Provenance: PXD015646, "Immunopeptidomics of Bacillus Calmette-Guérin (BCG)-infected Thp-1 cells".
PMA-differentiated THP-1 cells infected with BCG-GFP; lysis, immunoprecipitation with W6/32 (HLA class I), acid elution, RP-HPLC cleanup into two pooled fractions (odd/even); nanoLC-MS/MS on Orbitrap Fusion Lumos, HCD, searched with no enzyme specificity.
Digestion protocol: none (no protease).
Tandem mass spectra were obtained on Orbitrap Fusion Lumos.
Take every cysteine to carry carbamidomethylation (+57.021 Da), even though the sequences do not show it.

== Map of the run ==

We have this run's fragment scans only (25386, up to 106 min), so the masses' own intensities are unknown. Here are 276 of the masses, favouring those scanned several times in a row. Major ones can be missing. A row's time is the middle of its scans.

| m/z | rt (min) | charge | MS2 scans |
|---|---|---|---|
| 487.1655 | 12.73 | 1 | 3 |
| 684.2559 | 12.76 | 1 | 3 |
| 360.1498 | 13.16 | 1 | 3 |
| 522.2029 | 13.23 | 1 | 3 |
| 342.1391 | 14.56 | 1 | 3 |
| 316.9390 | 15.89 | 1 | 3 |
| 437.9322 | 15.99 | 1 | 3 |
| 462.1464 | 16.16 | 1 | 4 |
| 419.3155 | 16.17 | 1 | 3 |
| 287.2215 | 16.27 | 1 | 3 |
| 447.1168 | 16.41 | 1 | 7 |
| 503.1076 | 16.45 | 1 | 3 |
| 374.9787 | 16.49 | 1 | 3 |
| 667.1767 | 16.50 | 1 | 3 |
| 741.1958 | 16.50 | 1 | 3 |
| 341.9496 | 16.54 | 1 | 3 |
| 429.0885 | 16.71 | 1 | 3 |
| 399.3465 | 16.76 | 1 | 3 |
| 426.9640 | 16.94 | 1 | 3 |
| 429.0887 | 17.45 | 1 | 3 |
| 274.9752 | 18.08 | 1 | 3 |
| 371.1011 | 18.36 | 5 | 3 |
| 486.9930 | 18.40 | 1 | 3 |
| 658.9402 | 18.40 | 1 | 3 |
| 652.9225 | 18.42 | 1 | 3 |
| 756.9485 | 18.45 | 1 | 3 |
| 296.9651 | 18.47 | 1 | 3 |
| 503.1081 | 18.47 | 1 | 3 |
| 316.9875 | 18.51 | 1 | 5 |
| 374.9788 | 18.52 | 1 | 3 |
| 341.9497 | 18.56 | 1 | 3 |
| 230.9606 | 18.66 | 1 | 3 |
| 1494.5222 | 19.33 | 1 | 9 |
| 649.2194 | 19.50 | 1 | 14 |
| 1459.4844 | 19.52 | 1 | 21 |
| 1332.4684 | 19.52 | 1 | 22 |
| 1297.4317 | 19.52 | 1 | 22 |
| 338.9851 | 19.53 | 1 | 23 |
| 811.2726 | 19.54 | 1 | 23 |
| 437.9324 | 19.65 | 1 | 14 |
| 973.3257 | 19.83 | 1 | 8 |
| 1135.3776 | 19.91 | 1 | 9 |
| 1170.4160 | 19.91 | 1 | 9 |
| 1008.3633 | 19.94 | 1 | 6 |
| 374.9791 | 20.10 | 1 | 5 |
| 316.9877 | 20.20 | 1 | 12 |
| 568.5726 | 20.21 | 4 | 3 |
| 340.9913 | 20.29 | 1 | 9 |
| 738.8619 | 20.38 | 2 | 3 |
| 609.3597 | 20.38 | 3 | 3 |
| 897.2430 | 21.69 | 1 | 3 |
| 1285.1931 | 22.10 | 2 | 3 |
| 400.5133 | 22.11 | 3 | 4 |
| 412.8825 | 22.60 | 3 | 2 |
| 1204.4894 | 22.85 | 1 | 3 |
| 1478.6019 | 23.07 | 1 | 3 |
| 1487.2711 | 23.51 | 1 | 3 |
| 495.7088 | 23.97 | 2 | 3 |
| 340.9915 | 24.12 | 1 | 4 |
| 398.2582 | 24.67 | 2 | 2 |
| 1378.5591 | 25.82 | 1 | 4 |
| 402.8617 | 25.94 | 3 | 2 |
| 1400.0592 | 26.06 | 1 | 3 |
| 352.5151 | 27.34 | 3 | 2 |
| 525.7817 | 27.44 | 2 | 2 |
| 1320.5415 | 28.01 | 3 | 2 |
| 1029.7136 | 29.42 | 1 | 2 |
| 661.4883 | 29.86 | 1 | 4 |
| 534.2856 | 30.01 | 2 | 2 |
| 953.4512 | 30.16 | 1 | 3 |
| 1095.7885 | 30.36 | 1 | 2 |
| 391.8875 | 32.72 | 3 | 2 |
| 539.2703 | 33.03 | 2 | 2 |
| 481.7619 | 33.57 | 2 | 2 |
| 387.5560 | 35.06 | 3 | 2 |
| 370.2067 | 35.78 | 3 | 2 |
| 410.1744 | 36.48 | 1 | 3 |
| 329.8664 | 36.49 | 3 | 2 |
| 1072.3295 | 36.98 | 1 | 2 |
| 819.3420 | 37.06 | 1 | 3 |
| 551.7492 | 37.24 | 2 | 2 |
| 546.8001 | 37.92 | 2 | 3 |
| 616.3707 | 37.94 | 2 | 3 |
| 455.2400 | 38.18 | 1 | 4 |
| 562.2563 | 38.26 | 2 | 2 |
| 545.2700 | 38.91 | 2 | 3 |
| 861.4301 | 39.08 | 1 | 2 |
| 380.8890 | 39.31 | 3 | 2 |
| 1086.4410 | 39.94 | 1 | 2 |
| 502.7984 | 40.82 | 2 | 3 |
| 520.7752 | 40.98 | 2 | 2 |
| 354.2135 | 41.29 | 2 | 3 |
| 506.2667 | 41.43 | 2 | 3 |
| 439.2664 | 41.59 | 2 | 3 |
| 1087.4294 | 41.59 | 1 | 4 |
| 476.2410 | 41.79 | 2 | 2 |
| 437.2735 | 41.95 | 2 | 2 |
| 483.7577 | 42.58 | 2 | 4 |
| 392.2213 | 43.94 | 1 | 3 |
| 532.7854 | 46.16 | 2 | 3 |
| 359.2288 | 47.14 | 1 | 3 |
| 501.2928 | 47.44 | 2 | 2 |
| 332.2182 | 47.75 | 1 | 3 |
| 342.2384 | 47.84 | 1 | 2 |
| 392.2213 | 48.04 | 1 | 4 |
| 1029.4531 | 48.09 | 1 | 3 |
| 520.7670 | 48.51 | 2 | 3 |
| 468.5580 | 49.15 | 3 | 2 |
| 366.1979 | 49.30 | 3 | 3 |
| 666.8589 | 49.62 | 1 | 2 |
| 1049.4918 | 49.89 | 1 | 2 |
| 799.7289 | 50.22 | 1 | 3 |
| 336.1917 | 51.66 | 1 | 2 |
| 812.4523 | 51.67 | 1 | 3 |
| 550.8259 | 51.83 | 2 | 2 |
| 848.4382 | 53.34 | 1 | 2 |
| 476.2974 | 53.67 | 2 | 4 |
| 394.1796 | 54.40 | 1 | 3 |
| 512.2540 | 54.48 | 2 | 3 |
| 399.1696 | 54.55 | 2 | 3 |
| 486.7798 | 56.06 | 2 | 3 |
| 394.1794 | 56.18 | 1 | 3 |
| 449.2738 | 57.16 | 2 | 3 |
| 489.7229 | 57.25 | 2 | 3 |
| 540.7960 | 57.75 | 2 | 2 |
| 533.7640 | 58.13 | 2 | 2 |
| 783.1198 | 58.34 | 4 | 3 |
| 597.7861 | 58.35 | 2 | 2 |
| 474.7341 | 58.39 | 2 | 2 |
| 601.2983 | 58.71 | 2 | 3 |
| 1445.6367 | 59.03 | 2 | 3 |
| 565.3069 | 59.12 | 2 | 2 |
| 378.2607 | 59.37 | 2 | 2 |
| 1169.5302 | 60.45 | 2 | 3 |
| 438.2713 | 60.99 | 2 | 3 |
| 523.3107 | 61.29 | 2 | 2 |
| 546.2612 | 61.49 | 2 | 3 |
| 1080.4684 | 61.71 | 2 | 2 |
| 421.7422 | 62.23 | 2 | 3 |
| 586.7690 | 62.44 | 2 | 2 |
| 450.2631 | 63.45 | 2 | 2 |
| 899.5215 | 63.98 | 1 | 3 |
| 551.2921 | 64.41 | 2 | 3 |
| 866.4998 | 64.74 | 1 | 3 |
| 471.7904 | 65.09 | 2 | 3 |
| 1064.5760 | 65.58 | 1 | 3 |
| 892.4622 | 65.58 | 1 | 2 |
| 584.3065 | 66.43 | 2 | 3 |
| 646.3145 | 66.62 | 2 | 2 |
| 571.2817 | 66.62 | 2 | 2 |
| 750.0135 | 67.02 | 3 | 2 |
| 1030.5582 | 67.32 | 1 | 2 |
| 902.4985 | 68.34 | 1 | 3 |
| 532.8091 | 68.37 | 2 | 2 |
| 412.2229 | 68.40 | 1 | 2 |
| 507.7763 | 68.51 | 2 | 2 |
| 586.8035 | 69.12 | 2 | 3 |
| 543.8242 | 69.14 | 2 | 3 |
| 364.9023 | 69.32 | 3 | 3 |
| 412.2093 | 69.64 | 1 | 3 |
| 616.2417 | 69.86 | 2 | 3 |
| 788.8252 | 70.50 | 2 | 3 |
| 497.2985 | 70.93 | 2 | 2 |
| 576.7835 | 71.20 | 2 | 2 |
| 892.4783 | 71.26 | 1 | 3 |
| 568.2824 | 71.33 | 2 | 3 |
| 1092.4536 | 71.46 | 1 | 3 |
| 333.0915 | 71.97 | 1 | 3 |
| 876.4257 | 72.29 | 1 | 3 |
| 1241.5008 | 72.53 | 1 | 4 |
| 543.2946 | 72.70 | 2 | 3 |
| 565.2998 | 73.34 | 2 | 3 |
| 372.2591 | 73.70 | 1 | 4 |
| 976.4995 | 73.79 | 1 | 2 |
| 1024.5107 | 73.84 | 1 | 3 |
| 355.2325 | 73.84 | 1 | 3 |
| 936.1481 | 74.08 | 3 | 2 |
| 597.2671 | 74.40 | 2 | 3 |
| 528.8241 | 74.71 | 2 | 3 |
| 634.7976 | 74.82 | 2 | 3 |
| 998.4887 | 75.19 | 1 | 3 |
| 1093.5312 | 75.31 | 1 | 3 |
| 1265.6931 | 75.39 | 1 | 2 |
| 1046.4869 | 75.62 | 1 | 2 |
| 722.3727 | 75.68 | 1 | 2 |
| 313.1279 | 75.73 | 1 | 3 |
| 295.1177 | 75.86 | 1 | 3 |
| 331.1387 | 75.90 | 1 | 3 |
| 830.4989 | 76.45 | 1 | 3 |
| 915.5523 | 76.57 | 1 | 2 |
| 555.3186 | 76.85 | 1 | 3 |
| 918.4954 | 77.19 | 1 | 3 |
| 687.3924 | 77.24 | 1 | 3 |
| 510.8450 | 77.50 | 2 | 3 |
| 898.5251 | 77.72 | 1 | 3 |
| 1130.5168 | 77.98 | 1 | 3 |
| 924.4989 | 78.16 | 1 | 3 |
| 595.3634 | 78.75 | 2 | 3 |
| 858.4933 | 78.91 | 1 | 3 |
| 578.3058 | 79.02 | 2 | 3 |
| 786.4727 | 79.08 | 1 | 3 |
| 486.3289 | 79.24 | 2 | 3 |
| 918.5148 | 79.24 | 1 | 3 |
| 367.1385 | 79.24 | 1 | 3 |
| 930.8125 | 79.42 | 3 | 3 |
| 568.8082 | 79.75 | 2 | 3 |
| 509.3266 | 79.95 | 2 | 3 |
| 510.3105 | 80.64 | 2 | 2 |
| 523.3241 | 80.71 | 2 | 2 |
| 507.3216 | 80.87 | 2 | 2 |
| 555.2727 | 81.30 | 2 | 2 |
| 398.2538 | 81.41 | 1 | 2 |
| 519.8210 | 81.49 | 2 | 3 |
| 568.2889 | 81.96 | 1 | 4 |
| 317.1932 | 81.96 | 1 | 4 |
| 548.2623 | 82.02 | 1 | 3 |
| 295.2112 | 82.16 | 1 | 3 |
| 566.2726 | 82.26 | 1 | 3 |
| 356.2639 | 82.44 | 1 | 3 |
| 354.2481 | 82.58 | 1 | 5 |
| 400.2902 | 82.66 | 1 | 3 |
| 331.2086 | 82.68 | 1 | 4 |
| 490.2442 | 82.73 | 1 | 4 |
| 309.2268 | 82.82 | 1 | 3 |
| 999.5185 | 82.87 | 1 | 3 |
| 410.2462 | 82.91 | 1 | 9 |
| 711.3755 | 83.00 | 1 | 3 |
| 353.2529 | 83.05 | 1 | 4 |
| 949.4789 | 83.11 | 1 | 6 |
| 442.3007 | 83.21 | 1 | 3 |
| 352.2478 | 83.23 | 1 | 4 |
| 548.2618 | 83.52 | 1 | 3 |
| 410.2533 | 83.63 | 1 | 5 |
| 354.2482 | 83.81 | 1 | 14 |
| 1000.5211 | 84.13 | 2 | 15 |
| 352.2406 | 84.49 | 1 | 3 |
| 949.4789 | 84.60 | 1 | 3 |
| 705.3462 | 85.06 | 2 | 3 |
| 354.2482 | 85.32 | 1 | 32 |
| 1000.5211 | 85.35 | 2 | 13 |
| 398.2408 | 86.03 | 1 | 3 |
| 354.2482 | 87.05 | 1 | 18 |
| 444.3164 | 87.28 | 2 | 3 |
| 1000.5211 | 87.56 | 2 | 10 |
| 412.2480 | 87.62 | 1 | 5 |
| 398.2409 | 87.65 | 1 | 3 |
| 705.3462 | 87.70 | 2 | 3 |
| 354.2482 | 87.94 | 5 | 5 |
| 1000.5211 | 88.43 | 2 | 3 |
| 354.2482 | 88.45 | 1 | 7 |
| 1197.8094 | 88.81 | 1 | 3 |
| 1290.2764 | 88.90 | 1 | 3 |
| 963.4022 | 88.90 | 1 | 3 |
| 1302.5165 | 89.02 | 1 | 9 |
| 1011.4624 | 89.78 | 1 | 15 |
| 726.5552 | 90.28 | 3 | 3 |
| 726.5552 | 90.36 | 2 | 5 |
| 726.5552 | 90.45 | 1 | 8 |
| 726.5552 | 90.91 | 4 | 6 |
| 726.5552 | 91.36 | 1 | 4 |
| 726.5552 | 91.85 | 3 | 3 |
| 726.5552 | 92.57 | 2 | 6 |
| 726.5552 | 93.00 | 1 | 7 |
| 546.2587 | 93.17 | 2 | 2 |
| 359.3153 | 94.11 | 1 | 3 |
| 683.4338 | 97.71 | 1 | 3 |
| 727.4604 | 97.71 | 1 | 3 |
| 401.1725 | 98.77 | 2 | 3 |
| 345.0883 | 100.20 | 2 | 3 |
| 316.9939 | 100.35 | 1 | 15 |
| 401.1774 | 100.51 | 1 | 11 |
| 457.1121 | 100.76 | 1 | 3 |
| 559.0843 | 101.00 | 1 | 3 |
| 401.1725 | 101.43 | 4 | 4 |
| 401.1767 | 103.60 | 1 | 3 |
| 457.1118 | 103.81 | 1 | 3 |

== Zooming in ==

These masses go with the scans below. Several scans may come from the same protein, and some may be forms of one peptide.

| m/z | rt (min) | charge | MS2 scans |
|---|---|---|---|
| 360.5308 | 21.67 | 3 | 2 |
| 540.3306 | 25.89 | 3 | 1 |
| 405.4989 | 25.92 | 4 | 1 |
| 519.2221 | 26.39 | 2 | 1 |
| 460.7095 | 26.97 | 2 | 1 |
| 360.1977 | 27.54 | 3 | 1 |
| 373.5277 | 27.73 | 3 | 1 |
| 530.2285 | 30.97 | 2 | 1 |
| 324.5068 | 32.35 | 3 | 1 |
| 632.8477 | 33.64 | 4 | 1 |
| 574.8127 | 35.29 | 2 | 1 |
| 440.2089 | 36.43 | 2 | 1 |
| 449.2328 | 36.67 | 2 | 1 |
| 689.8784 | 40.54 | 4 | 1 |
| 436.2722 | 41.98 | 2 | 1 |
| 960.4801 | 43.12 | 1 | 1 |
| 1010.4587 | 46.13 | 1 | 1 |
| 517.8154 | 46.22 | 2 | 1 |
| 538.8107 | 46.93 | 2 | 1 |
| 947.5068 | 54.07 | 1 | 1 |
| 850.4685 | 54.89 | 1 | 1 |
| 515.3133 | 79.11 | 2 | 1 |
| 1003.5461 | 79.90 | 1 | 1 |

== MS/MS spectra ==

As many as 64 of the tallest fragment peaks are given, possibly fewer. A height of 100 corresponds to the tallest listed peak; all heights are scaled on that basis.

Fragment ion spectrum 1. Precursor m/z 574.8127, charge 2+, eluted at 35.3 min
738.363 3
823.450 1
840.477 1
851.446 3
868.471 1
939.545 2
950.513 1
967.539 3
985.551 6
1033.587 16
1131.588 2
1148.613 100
Fragment assignments:
  1033.587 y8
  868.471 b7
  967.539 b8
  738.363 b6-NH3
  851.446 b7-NH3
  950.513 b8-NH3
  840.477 a7
  939.545 a8
  1148.613 parent
ID: DARRQQLVY (fairly high, 90%)

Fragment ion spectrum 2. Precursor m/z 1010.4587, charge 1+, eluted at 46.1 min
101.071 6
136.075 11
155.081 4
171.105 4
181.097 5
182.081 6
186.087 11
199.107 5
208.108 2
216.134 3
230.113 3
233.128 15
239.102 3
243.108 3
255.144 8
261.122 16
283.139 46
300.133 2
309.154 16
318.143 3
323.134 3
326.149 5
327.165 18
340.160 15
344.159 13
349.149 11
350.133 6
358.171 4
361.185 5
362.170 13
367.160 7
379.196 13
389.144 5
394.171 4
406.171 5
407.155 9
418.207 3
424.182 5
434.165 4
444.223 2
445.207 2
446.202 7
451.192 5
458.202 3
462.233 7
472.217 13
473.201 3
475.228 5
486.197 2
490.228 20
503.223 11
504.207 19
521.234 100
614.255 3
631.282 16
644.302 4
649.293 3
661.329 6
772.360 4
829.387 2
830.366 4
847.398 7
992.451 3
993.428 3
Fragment assignments:
  182.081 y1
  239.102 y2
  367.160 y3
  424.182 y4
  521.234 y5
  649.293 y6
  847.398 y8
  261.122 b2
  362.170 b3
  490.228 b4
  644.302 b6
  772.360 b7
  829.387 b8
  349.149 y3-H2O
  406.171 y4-H2O
  407.155 y4-NH3
  504.207 y5-NH3
  830.366 y8-NH3
  472.217 b4-H2O
  473.201 b4-NH3
  233.128 a2
  462.233 a4
  992.451 parent-H2O
  993.428 parent-NH3
  155.081 internal PG
  181.097 internal PT-H2O
  186.087 internal GQ
  199.107 internal PT
  230.113 internal TQ
  243.108 internal GQG
  283.139 internal QPG
  309.154 internal PTQ-H2O
  327.165 internal PTQ
  340.160 internal PGQG
  101.071 Imm-Q
  136.075 Imm-Y
ID: YPTQPGQGY (high, 99%)

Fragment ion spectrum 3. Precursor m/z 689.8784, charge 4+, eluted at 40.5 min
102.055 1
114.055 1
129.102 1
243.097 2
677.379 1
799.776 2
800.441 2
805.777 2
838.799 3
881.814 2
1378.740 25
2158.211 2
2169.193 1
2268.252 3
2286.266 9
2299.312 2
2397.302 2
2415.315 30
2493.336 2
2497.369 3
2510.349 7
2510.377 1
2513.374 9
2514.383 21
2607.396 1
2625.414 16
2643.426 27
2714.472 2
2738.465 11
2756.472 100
Fragment assignments:
  677.379 y16+++
  2158.211 y17
  2286.266 y18
  2415.315 y19
  805.777 y19+++
  2514.383 y20
  838.799 y20+++
  2643.426 y21
  881.814 y21+++
  114.055 b1
  243.097 b2
  2510.349 b20
  2268.252 y18-H2O
  2397.302 y19-H2O
  2497.369 y20-NH3
  2625.414 y21-H2O
  2493.336 b20-NH3
  1378.740 parent++
  2756.472 parent
  102.055 Imm-E
ID: [+42.0106]-AEVEQKKKRTFRKFTYRGVDLD (fairly high, 90%)

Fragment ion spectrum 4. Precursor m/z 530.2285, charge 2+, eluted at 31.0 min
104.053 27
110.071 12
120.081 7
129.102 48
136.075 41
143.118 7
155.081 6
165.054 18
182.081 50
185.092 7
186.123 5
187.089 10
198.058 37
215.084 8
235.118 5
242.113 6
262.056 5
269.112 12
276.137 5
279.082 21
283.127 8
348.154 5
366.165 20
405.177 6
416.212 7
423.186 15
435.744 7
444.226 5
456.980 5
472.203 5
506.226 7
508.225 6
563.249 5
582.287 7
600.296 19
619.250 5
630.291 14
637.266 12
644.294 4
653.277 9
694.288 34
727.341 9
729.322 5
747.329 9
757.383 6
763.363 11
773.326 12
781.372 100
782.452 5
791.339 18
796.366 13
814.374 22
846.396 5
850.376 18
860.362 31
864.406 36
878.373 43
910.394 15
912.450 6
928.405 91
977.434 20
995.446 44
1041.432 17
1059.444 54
Fragment assignments:
  182.081 y1
  269.112 y2
  366.165 y3
  423.186 y4
  653.277 y6
  781.372 y7
  928.405 y8
  279.082 b2
  508.225 b4
  637.266 b5
  694.288 b6
  791.339 b7
  878.373 b8
  348.154 y3-H2O
  405.177 y4-H2O
  763.363 y7-H2O
  864.406 y8-CH4SO
  910.394 y8-H2O
  215.084 b2-CH4SO
  444.226 b4-CH4SO
  619.250 b5-H2O
  630.291 b6-CH4SO
  727.341 b7-CH4SO
  773.326 b7-H2O
  814.374 b8-CH4SO
  860.362 b8-H2O
  850.376 a8
  1059.444 parent
  155.081 internal GP
  185.092 internal PS
  242.113 internal GPS
  276.137 internal M[+15.9949]K
  416.212 internal KTEG
  506.226 internal M[+15.9949]KTE
  104.053 Imm-M
  136.075 Imm-Y
ID: MM[+15.9949]KTEGPSY (fairly high, 90%); alternatively M[+15.9949]MKTEGPSY (very low, 10%)
Same sequence; the site is what is uncertain.

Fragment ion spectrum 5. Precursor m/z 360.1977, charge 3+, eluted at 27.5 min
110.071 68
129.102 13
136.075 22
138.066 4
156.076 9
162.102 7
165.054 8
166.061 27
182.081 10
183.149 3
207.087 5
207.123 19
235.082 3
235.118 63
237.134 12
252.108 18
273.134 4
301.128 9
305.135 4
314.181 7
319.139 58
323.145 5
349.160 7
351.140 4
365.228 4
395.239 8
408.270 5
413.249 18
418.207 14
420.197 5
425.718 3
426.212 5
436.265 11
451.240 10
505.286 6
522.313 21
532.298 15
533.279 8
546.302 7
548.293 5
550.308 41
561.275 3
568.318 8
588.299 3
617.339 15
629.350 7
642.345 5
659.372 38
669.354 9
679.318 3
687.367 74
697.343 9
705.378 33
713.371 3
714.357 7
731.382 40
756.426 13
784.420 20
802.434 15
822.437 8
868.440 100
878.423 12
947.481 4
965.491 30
Fragment assignments:
  182.081 y1
  319.139 y2
  418.207 y3
  546.302 y4
  617.339 y5
  731.382 y6
  868.440 y7
  965.491 y8
  533.279 b5
  301.128 y2-H2O
  714.357 y6-NH3
  426.212 y7-NH3++
  183.149 a2
  505.286 a5
  314.181 internal NAK
  323.145 internal HNA
  349.160 internal PHN
  365.228 internal KVH
  413.249 internal NAKV
  420.197 internal PHNA
  436.265 internal AKVH
  451.240 internal HNAK
  548.293 internal PHNAK
  110.071 Imm-H
  136.075 Imm-Y
ID: LPHNAKVHY (high, 99%)

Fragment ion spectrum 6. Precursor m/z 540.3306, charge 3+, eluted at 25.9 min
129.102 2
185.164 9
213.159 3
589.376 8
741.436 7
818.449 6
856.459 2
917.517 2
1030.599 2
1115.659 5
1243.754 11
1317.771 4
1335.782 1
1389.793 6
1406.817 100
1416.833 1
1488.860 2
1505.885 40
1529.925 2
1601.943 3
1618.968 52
Fragment assignments:
  589.376 y5
  1115.659 y10
  1243.754 y11
  1406.817 y12
  1505.885 y13
  213.159 b2
  1030.599 b9
  1529.925 b13
  1389.793 y12-NH3
  1488.860 y13-NH3
  185.164 a2
  1618.968 parent
ID: IVYKIRAADKRSKA (fairly high, 90%)

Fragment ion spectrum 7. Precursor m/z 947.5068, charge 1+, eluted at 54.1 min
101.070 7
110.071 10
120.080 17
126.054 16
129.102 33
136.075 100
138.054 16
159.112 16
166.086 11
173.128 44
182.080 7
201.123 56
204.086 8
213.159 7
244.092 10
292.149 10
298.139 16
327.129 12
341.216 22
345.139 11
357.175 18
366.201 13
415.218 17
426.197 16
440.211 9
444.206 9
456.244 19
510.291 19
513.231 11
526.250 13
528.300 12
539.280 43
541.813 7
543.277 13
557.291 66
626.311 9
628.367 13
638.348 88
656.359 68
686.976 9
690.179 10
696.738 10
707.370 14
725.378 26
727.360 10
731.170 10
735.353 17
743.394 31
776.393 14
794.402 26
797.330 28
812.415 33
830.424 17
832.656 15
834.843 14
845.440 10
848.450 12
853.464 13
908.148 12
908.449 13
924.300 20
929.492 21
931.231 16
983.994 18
Fragment assignments:
  292.149 y3
  735.353 y7
  213.159 b2
  341.216 b3
  456.244 b4
  557.291 b5
  656.359 b6
  743.394 b7
  830.424 b8
  539.280 b5-H2O
  638.348 b6-H2O
  725.378 b7-H2O
  812.415 b8-H2O
  628.367 a6
  929.492 parent-H2O
  327.129 internal QDT-H2O
  345.139 internal QDT
  357.175 internal LQD
  444.206 internal QDTV
  101.070 Imm-Q
ID: VLQDTVSSV (high, 99%)

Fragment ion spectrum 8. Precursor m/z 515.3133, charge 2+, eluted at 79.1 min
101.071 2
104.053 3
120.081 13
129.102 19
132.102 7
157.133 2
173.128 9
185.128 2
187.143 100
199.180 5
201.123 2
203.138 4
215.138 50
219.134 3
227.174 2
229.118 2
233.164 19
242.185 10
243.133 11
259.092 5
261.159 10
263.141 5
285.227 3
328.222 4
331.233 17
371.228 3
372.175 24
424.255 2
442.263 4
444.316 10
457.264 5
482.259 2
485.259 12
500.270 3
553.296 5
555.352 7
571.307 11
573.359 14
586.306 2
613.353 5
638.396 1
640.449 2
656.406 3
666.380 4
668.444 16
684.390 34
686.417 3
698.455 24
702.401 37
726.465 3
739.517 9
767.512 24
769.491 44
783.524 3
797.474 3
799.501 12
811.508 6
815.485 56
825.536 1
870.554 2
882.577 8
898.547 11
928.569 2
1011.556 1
Fragment assignments:
  132.102 y1
  203.138 y2
  331.233 y3
  444.316 y4
  573.359 y5
  702.401 y6
  815.485 y7
  928.569 y8
  215.138 b2
  328.222 b3
  457.264 b4
  586.306 b5
  185.128 y2-H2O
  555.352 y5-H2O
  684.390 y6-H2O
  797.474 y7-H2O
  187.143 a2
  199.180 internal LI-CO
  227.174 internal LI
  242.185 internal LK
  243.133 internal IE
  259.092 internal EE
  371.228 internal ELK
  372.175 internal IEE
  442.263 internal ELKA
  485.259 internal LIEE
  500.270 internal EELK
ID: TLIEELKAL (low, 50%); alternatively TLLEEIKAL (low, 50%)
The I/L forms fit the peaks equally well.

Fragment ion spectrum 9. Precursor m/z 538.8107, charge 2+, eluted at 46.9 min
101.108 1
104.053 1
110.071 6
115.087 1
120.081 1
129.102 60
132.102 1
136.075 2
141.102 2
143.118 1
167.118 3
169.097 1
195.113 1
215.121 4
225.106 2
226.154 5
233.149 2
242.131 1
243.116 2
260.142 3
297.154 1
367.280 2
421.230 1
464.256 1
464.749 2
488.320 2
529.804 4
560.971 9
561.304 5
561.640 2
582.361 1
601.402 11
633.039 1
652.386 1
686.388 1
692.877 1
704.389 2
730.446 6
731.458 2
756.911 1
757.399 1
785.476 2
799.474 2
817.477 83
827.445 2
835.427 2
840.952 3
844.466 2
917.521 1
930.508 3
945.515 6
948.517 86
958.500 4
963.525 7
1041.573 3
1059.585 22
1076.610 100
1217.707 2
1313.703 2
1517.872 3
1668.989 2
Fragment assignments:
  132.102 y1
  233.149 y2
  488.320 y4
  601.402 y5
  730.446 y6
  817.477 y7
  948.517 y8
  260.142 b2
  844.466 b7
  945.515 b8
  799.474 y7-H2O
  930.508 y8-H2O
  242.131 b2-H2O
  243.116 b2-NH3
  827.445 b7-NH3
  464.256 b8-H2O++
  464.749 b8-NH3++
  101.108 a1
  917.521 a8
  529.804 parent-H2O++
  1076.610 parent
  104.053 Imm-M
ID: KMSELRVTL (high, 99%)

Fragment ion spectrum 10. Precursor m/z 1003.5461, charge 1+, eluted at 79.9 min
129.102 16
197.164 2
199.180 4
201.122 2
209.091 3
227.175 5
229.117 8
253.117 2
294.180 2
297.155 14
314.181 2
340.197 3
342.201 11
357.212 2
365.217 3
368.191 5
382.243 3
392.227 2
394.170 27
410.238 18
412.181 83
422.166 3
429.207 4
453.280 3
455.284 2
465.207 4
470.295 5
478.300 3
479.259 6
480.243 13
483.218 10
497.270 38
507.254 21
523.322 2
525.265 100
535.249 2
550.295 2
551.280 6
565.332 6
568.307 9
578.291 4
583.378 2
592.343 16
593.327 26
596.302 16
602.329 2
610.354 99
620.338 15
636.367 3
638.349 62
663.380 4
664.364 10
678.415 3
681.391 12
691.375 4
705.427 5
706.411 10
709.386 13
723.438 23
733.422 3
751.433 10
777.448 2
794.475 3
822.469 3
Fragment assignments:
  253.117 y2
  297.155 b3
  412.181 b4
  525.265 b5
  638.349 b6
  751.433 b7
  822.469 b8
  394.170 b4-H2O
  507.254 b5-H2O
  620.338 b6-H2O
  733.422 b7-H2O
  497.270 a5
  610.354 a6
  723.438 a7
  794.475 a8
  199.180 internal LL-CO
  201.122 internal DL-CO
  227.175 internal LL
  229.117 internal DL
  342.201 internal DLL
  357.212 internal KDL
  455.284 internal DLLI
  470.295 internal KDLL
ID: [-17.0265]-QGKDLLIAY (high, 99%)

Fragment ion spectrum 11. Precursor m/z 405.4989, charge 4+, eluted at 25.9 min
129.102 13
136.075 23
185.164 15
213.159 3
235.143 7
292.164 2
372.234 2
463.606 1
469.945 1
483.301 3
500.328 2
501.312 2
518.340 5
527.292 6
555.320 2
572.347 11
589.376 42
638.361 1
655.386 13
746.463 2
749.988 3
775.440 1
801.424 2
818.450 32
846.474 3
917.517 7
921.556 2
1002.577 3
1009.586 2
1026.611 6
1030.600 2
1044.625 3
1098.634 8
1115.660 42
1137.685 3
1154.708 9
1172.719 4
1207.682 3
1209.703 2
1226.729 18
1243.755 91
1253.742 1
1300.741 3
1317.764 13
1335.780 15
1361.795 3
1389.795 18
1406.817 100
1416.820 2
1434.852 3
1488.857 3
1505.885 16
The same neutral mass as scan 6, in a different charge state and at about the same time. Shared peaks include that scan's b2, b9, y5, y10, y11, y12 and y13.
Fragment assignments:
  589.376 y5
  775.440 y7
  846.474 y8
  1002.577 y9
  1115.660 y10
  1243.755 y11
  1406.817 y12
  1505.885 y13
  213.159 b2
  1030.600 b9
  572.347 y5-NH3
  1098.634 y10-NH3
  1226.729 y11-NH3
  1389.795 y12-NH3
  1488.857 y13-NH3
  185.164 a2
  292.164 internal YK
  372.234 internal KRS
  500.328 internal KRSK
  136.075 Imm-Y
ID: IVYKIRAADKRSKA (high, 99%)

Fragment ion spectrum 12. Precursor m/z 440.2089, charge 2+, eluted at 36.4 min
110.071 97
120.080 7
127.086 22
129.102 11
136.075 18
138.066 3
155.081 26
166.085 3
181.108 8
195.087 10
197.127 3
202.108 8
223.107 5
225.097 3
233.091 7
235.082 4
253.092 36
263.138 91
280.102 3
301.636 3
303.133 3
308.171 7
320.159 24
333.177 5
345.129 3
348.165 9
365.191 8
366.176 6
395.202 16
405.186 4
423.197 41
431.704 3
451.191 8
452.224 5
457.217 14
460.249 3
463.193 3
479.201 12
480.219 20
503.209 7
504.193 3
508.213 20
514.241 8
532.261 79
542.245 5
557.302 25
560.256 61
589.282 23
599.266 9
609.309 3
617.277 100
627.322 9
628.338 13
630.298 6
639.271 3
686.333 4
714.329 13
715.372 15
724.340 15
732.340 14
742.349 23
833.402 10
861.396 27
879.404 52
Fragment assignments:
  166.085 y1
  263.138 y2
  320.159 y3
  457.217 y4
  514.241 y5
  627.322 y6
  742.349 y7
  253.092 b2
  366.176 b3
  423.197 b4
  560.256 b5
  617.277 b6
  714.329 b7
  724.340 y7-H2O
  235.082 b2-H2O
  348.165 b3-H2O
  405.186 b4-H2O
  542.245 b5-H2O
  599.266 b6-H2O
  225.097 a2
  395.202 a4
  532.261 a5
  589.282 a6
  686.333 a7
  879.404 parent
  127.086 internal GP-CO
  155.081 internal GP
  195.087 internal GH
  308.171 internal LGH
  365.191 internal LGHG
  110.071 Imm-H
  120.080 Imm-F
ID: HDLGHGPF (high, 99%)

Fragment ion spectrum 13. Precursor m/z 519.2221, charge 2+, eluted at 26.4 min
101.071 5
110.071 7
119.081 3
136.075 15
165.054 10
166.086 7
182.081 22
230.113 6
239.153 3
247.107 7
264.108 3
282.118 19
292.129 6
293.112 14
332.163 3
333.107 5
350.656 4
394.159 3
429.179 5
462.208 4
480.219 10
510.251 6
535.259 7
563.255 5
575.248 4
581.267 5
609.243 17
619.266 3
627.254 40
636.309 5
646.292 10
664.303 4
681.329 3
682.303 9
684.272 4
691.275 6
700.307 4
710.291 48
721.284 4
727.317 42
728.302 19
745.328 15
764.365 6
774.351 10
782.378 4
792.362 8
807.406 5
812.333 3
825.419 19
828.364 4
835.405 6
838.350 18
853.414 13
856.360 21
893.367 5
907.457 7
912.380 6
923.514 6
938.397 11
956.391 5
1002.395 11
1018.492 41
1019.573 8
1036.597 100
Fragment assignments:
  182.081 y1
  282.118 b3
  480.219 b5
  627.254 b6
  728.302 b7
  856.360 b8
  292.129 y2-H2O
  293.112 y2-NH3
  394.159 y3-NH3
  264.108 b3-H2O
  462.208 b5-H2O
  563.255 b6-CH4SO
  609.243 b6-H2O
  664.303 b7-CH4SO
  710.291 b7-H2O
  792.362 b8-CH4SO
  838.350 b8-H2O
  700.307 a7
  828.364 a8
  575.248 internal PTM[+15.9949]TQ
  101.071 Imm-Q
  110.071 Imm-H
  136.075 Imm-Y
ID: SGHPTM[+15.9949]TQY (high, 99%)

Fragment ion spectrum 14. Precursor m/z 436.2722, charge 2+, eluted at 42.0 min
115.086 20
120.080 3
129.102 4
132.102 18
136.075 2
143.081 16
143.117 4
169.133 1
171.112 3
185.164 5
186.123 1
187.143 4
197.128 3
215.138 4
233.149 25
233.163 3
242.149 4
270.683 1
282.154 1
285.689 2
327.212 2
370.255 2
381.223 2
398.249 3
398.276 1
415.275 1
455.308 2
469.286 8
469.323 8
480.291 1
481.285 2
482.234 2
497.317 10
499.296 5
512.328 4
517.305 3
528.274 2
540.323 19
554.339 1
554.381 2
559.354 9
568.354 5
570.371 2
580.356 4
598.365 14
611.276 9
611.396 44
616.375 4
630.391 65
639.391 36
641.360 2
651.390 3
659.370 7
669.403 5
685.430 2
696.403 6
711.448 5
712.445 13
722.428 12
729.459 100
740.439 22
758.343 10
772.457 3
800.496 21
Fragment assignments:
  132.102 y1
  233.149 y2
  559.354 y5
  630.391 y6
  729.459 y7
  800.496 y8
  143.081 b2
  242.149 b3
  469.286 b5
  540.323 b6
  639.391 b7
  740.439 b8
  215.138 y2-H2O
  711.448 y7-H2O
  722.428 b8-H2O
  115.086 a2
  512.328 a6
  611.396 a7
  712.445 a8
  143.117 internal AV-CO
  171.112 internal AV
  327.212 internal VAR
  398.249 internal AVAR
ID: AAVARAVTL (high, 99%)

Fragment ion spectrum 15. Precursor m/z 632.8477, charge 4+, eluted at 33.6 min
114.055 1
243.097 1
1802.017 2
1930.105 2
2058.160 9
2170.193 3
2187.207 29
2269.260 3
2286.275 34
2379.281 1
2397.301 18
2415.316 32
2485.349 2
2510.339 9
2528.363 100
Relative to scan 3, the neutral mass is about 228.12 Da lighter. Recurring here: scan 3's b1 and b2. Moved by the same mass: scan 3's y17 to 1930.105 (y15 here), y18 to 2058.160 (y16 here), y19 to 2187.207 (y17 here), y20 to 2286.275 (y18 here), y21 to 2415.316 (y19 here).
Fragment assignments:
  1802.017 y14
  1930.105 y15
  2058.160 y16
  2187.207 y17
  2286.275 y18
  2415.316 y19
  114.055 b1
  243.097 b2
  2170.193 y17-NH3
  2269.260 y18-NH3
  2397.301 y19-H2O
  2528.363 parent
ID: [+42.0106]-AEVEQKKKRTFRKFTYRGVD (fairly high, 90%)

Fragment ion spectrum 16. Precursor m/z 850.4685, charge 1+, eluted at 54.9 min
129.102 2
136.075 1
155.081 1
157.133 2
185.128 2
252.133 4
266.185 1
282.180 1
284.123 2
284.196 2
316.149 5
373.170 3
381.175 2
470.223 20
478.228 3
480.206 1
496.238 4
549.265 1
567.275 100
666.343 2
Fragment assignments:
  316.149 y3
  373.170 y4
  470.223 y5
  567.275 y6
  666.343 y7
  185.128 b2
  284.196 b3
  549.265 y6-H2O
  157.133 a2
  155.081 internal PG
  252.133 internal PPG
  284.123 internal GPE
  381.175 internal PGPE
  478.228 internal PPGPE
ID: AIVPPGPEA (high, 99%)

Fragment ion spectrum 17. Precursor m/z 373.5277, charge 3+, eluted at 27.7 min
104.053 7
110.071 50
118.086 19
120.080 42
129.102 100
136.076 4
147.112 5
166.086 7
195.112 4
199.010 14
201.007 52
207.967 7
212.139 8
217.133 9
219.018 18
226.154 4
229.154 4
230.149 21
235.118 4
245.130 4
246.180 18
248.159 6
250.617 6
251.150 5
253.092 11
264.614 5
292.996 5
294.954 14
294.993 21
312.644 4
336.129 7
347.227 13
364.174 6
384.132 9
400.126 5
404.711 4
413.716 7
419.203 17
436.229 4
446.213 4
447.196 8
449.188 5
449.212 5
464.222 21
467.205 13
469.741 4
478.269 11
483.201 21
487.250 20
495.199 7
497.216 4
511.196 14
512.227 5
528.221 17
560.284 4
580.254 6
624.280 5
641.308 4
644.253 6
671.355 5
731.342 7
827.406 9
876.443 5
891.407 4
Fragment assignments:
  118.086 y1
  246.180 y2
  347.227 y3
  478.269 y4
  528.221 b4
  264.614 b4++
  641.308 b5
  229.154 y2-NH3
  212.139 b2-CH4SO
  464.222 b4-CH4SO
  511.196 b4-NH3
  624.280 b5-NH3
  312.644 b5-NH3++
  400.126 internal M[+15.9949]DH
  497.216 internal DHLM
  104.053 Imm-M
  110.071 Imm-H
ID: KM[+15.9949]DHLMTKV (high, 99%)

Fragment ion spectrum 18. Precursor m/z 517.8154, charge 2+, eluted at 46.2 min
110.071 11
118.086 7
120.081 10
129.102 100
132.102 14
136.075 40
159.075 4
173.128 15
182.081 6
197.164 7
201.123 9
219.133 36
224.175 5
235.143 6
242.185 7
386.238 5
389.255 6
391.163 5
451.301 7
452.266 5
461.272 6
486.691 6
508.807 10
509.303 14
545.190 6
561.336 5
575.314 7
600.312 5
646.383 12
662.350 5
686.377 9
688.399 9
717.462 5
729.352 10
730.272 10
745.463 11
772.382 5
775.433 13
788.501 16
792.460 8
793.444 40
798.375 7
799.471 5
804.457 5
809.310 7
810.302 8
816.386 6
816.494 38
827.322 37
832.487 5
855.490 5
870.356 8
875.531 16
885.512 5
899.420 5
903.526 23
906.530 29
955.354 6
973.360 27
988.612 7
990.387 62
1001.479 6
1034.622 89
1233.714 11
Fragment assignments:
  132.102 y1
  219.133 y2
  793.444 y7
  906.530 y8
  242.185 b2
  389.255 b3
  646.383 b5
  745.463 b6
  816.494 b7
  903.526 b8
  452.266 b8++
  201.123 y2-H2O
  775.433 y7-H2O
  224.175 b2-H2O
  799.471 b7-NH3
  885.512 b8-H2O
  717.462 a6
  788.501 a7
  875.531 a8
  508.807 parent-H2O++
  509.303 parent-NH3++
  1034.622 parent
  120.081 Imm-F
ID: KLFKEVASL (high, 99%)

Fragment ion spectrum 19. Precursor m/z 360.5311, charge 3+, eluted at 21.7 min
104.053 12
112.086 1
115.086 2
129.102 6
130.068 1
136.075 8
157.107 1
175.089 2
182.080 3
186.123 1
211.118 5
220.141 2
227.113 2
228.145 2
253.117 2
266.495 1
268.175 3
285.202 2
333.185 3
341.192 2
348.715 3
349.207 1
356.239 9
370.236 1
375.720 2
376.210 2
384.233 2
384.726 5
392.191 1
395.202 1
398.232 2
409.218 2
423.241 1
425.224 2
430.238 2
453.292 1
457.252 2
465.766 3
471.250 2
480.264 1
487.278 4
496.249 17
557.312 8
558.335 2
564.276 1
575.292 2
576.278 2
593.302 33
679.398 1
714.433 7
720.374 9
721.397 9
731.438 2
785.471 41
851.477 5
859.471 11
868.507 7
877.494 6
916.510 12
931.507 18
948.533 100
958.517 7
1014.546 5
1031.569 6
Fragment assignments:
  182.080 y1
  253.117 y2
  409.218 y3
  496.249 y4
  593.302 y5
  721.397 y6
  877.494 y7
  948.533 y8
  487.278 b4
  392.191 y3-NH3
  575.292 y5-H2O
  576.278 y5-NH3
  931.507 y8-NH3
  465.766 y8-H2O++
  175.089 a2
  228.145 internal AR
  285.202 internal RK
  341.192 internal PSR
  356.239 internal ARK
  453.292 internal ARKP
  104.053 Imm-M
  112.086 Imm-R-NH3
  136.075 Imm-Y
ID: MARKPSRAY (high, 99%)

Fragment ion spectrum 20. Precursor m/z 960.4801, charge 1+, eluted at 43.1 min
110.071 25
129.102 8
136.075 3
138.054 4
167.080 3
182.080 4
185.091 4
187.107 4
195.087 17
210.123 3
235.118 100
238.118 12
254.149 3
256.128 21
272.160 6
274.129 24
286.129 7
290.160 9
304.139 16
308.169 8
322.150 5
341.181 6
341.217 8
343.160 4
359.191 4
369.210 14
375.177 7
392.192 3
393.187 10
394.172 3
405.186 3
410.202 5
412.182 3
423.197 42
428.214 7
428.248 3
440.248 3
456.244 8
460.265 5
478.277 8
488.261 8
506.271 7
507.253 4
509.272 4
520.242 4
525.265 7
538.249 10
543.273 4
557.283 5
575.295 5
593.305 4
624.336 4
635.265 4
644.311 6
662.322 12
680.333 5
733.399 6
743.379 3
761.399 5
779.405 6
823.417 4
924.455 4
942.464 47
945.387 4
Fragment assignments:
  182.080 y1
  823.417 y8
  235.118 b2
  322.150 b3
  393.187 b4
  506.271 b5
  593.305 b6
  680.333 b7
  779.405 b8
  375.177 b4-H2O
  488.261 b5-H2O
  575.295 b6-H2O
  662.322 b7-H2O
  761.399 b8-H2O
  478.277 a5
  942.464 parent-H2O
  167.080 internal PS-H2O
  185.091 internal PS
  187.107 internal SV
  238.118 internal PSA-H2O
  254.149 internal SAL-H2O
  256.128 internal PSA
  272.160 internal SAL
  359.191 internal SALS
  369.210 internal PSAL
  456.244 internal PSALS
  543.273 internal PSALSS
  110.071 Imm-H
  136.075 Imm-Y
ID: HPSALSSVY (high, 99%)

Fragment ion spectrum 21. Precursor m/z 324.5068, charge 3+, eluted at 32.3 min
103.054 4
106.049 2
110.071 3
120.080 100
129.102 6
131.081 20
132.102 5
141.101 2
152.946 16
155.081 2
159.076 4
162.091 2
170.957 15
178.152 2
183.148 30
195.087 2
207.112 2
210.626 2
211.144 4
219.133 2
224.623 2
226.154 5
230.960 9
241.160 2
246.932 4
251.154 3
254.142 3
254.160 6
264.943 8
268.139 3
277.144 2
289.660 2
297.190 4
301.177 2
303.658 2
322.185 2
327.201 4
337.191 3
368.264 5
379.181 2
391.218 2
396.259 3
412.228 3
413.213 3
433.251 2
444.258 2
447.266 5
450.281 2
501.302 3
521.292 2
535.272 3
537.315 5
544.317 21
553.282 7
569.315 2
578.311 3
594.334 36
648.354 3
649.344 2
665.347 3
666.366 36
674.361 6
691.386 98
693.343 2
Fragment assignments:
  132.102 y1
  219.133 y2
  413.213 y4
  207.112 y4++
  569.315 y5
  666.366 y6
  648.354 y6-H2O
  649.344 y6-NH3
  391.218 internal PRH
  412.228 internal SAPR
  535.272 internal PRHGS
  110.071 Imm-H
  120.080 Imm-F
ID: FSAPRHGSL (high, 98%)

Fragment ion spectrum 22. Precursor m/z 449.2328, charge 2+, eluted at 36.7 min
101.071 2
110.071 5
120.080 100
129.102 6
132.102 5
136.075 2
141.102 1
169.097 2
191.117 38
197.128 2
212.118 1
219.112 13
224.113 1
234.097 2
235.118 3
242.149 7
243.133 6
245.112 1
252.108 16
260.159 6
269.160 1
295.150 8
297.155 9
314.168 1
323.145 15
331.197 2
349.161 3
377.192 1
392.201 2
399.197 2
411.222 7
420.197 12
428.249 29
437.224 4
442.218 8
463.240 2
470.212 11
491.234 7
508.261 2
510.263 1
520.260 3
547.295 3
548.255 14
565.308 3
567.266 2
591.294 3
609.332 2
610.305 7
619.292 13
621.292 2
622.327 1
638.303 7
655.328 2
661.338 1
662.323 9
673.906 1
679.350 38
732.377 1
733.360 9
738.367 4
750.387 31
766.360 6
Fragment assignments:
  132.102 y1
  260.159 y2
  331.197 y3
  428.249 y4
  565.308 y5
  622.327 y6
  679.350 y7
  750.387 y8
  219.112 b2
  470.212 b5
  567.266 b6
  638.303 b7
  766.360 b8
  242.149 y2-H2O
  243.133 y2-NH3
  314.168 y3-NH3
  411.222 y4-NH3
  662.323 y7-NH3
  733.360 y8-NH3
  191.117 a2
  442.218 a5
  610.305 a7
  738.367 a8
  141.102 internal PA-CO
  169.097 internal PA
  235.118 internal HP
  252.108 internal GGH
  297.155 internal PAQ
  323.145 internal AGGH
  349.161 internal GGHP
  101.071 Imm-Q
  110.071 Imm-H
  120.080 Imm-F
ID: FAGGHPAQL (high, 99%)

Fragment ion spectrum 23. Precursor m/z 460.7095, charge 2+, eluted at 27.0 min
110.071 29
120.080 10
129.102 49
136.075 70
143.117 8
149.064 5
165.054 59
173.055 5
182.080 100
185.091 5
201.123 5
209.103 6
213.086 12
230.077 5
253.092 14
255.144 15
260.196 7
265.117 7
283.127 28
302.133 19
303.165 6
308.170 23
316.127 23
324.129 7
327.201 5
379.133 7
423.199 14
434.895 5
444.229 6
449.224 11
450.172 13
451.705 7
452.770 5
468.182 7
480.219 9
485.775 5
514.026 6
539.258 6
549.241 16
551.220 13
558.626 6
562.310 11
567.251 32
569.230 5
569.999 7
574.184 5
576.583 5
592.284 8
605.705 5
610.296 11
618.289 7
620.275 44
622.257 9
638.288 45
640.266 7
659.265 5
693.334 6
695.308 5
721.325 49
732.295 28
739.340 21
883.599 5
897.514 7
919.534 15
Fragment assignments:
  182.080 y1
  283.127 y2
  308.170 b3
  423.199 b4
  480.219 b5
  567.251 b6
  638.288 b7
  739.340 b8
  265.117 y2-H2O
  732.295 y7-H2O
  549.241 b6-H2O
  620.275 b7-H2O
  721.325 b8-H2O
  143.117 a2
  539.258 a6
  610.296 a7
  451.705 parent-H2O++
  173.055 internal DG
  209.103 internal AH
  253.092 internal HD
  324.129 internal AHD
  110.071 Imm-H
  136.075 Imm-Y
ID: VAHDGSATY (fairly high, 95%)

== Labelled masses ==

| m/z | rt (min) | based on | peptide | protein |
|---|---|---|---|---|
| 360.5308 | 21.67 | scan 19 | MARKPSRAY | DNASE2 |
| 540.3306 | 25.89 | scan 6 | IVYKIRAADKRSKA | ATP5MJ |
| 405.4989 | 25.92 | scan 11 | IVYKIRAADKRSKA | ATP5MJ |
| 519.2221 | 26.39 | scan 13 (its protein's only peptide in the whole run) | SGHPTM[+15.9949]TQY | EAF2 (rests on one peptide) |
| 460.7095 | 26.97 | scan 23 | VAHDGSATY | IFT25 |
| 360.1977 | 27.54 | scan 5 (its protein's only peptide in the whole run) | LPHNAKVHY | TMTC1 (rests on one peptide) |
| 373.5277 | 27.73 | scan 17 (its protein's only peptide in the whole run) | KM[+15.9949]DHLMTKV | FKBP15 (rests on one peptide) |
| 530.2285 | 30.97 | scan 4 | MM[+15.9949]KTEGPSY (site uncertain) | CCNK |
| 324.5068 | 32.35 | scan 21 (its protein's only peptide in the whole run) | FSAPRHGSL | RPL3 (rests on one peptide) |
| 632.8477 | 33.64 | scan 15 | [+42.0106]-AEVEQKKKRTFRKFTYRGVD | RPS15 |
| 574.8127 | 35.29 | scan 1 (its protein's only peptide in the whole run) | DARRQQLVY | WDR4 (rests on one peptide) |
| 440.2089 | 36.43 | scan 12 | HDLGHGPF | SAMHD1 |
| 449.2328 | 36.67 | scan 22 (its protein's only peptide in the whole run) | FAGGHPAQL | JUNB (rests on one peptide) |
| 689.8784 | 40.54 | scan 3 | [+42.0106]-AEVEQKKKRTFRKFTYRGVDLD | RPS15 |
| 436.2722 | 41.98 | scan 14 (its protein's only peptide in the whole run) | AAVARAVTL | OR52K1 (or a close relative) (rests on one peptide) |
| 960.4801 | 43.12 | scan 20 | HPSALSSVY | PIEZO1 |
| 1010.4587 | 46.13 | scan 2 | YPTQPGQGY | FUS |
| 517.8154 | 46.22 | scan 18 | KLFKEVASL | KNTC1 |
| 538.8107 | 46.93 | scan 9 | KMSELRVTL | MACF1 |
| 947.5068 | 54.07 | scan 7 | VLQDTVSSV | ZMYM1 |
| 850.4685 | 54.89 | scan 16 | AIVPPGPEA | QKI |
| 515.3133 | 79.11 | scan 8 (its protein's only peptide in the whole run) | TLIEELKAL (I or L uncertain) | CREB1 (or a close relative) (rests on one peptide) |
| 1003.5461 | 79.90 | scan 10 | [-17.0265]-QGKDLLIAY | PDIA3 |

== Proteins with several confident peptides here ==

- Scans 3 and 15: 2 peptides of Small ribosomal subunit protein uS19 (RPS15, P62841, Homo sapiens). These scans cover residues 2-23 of its 145 residues.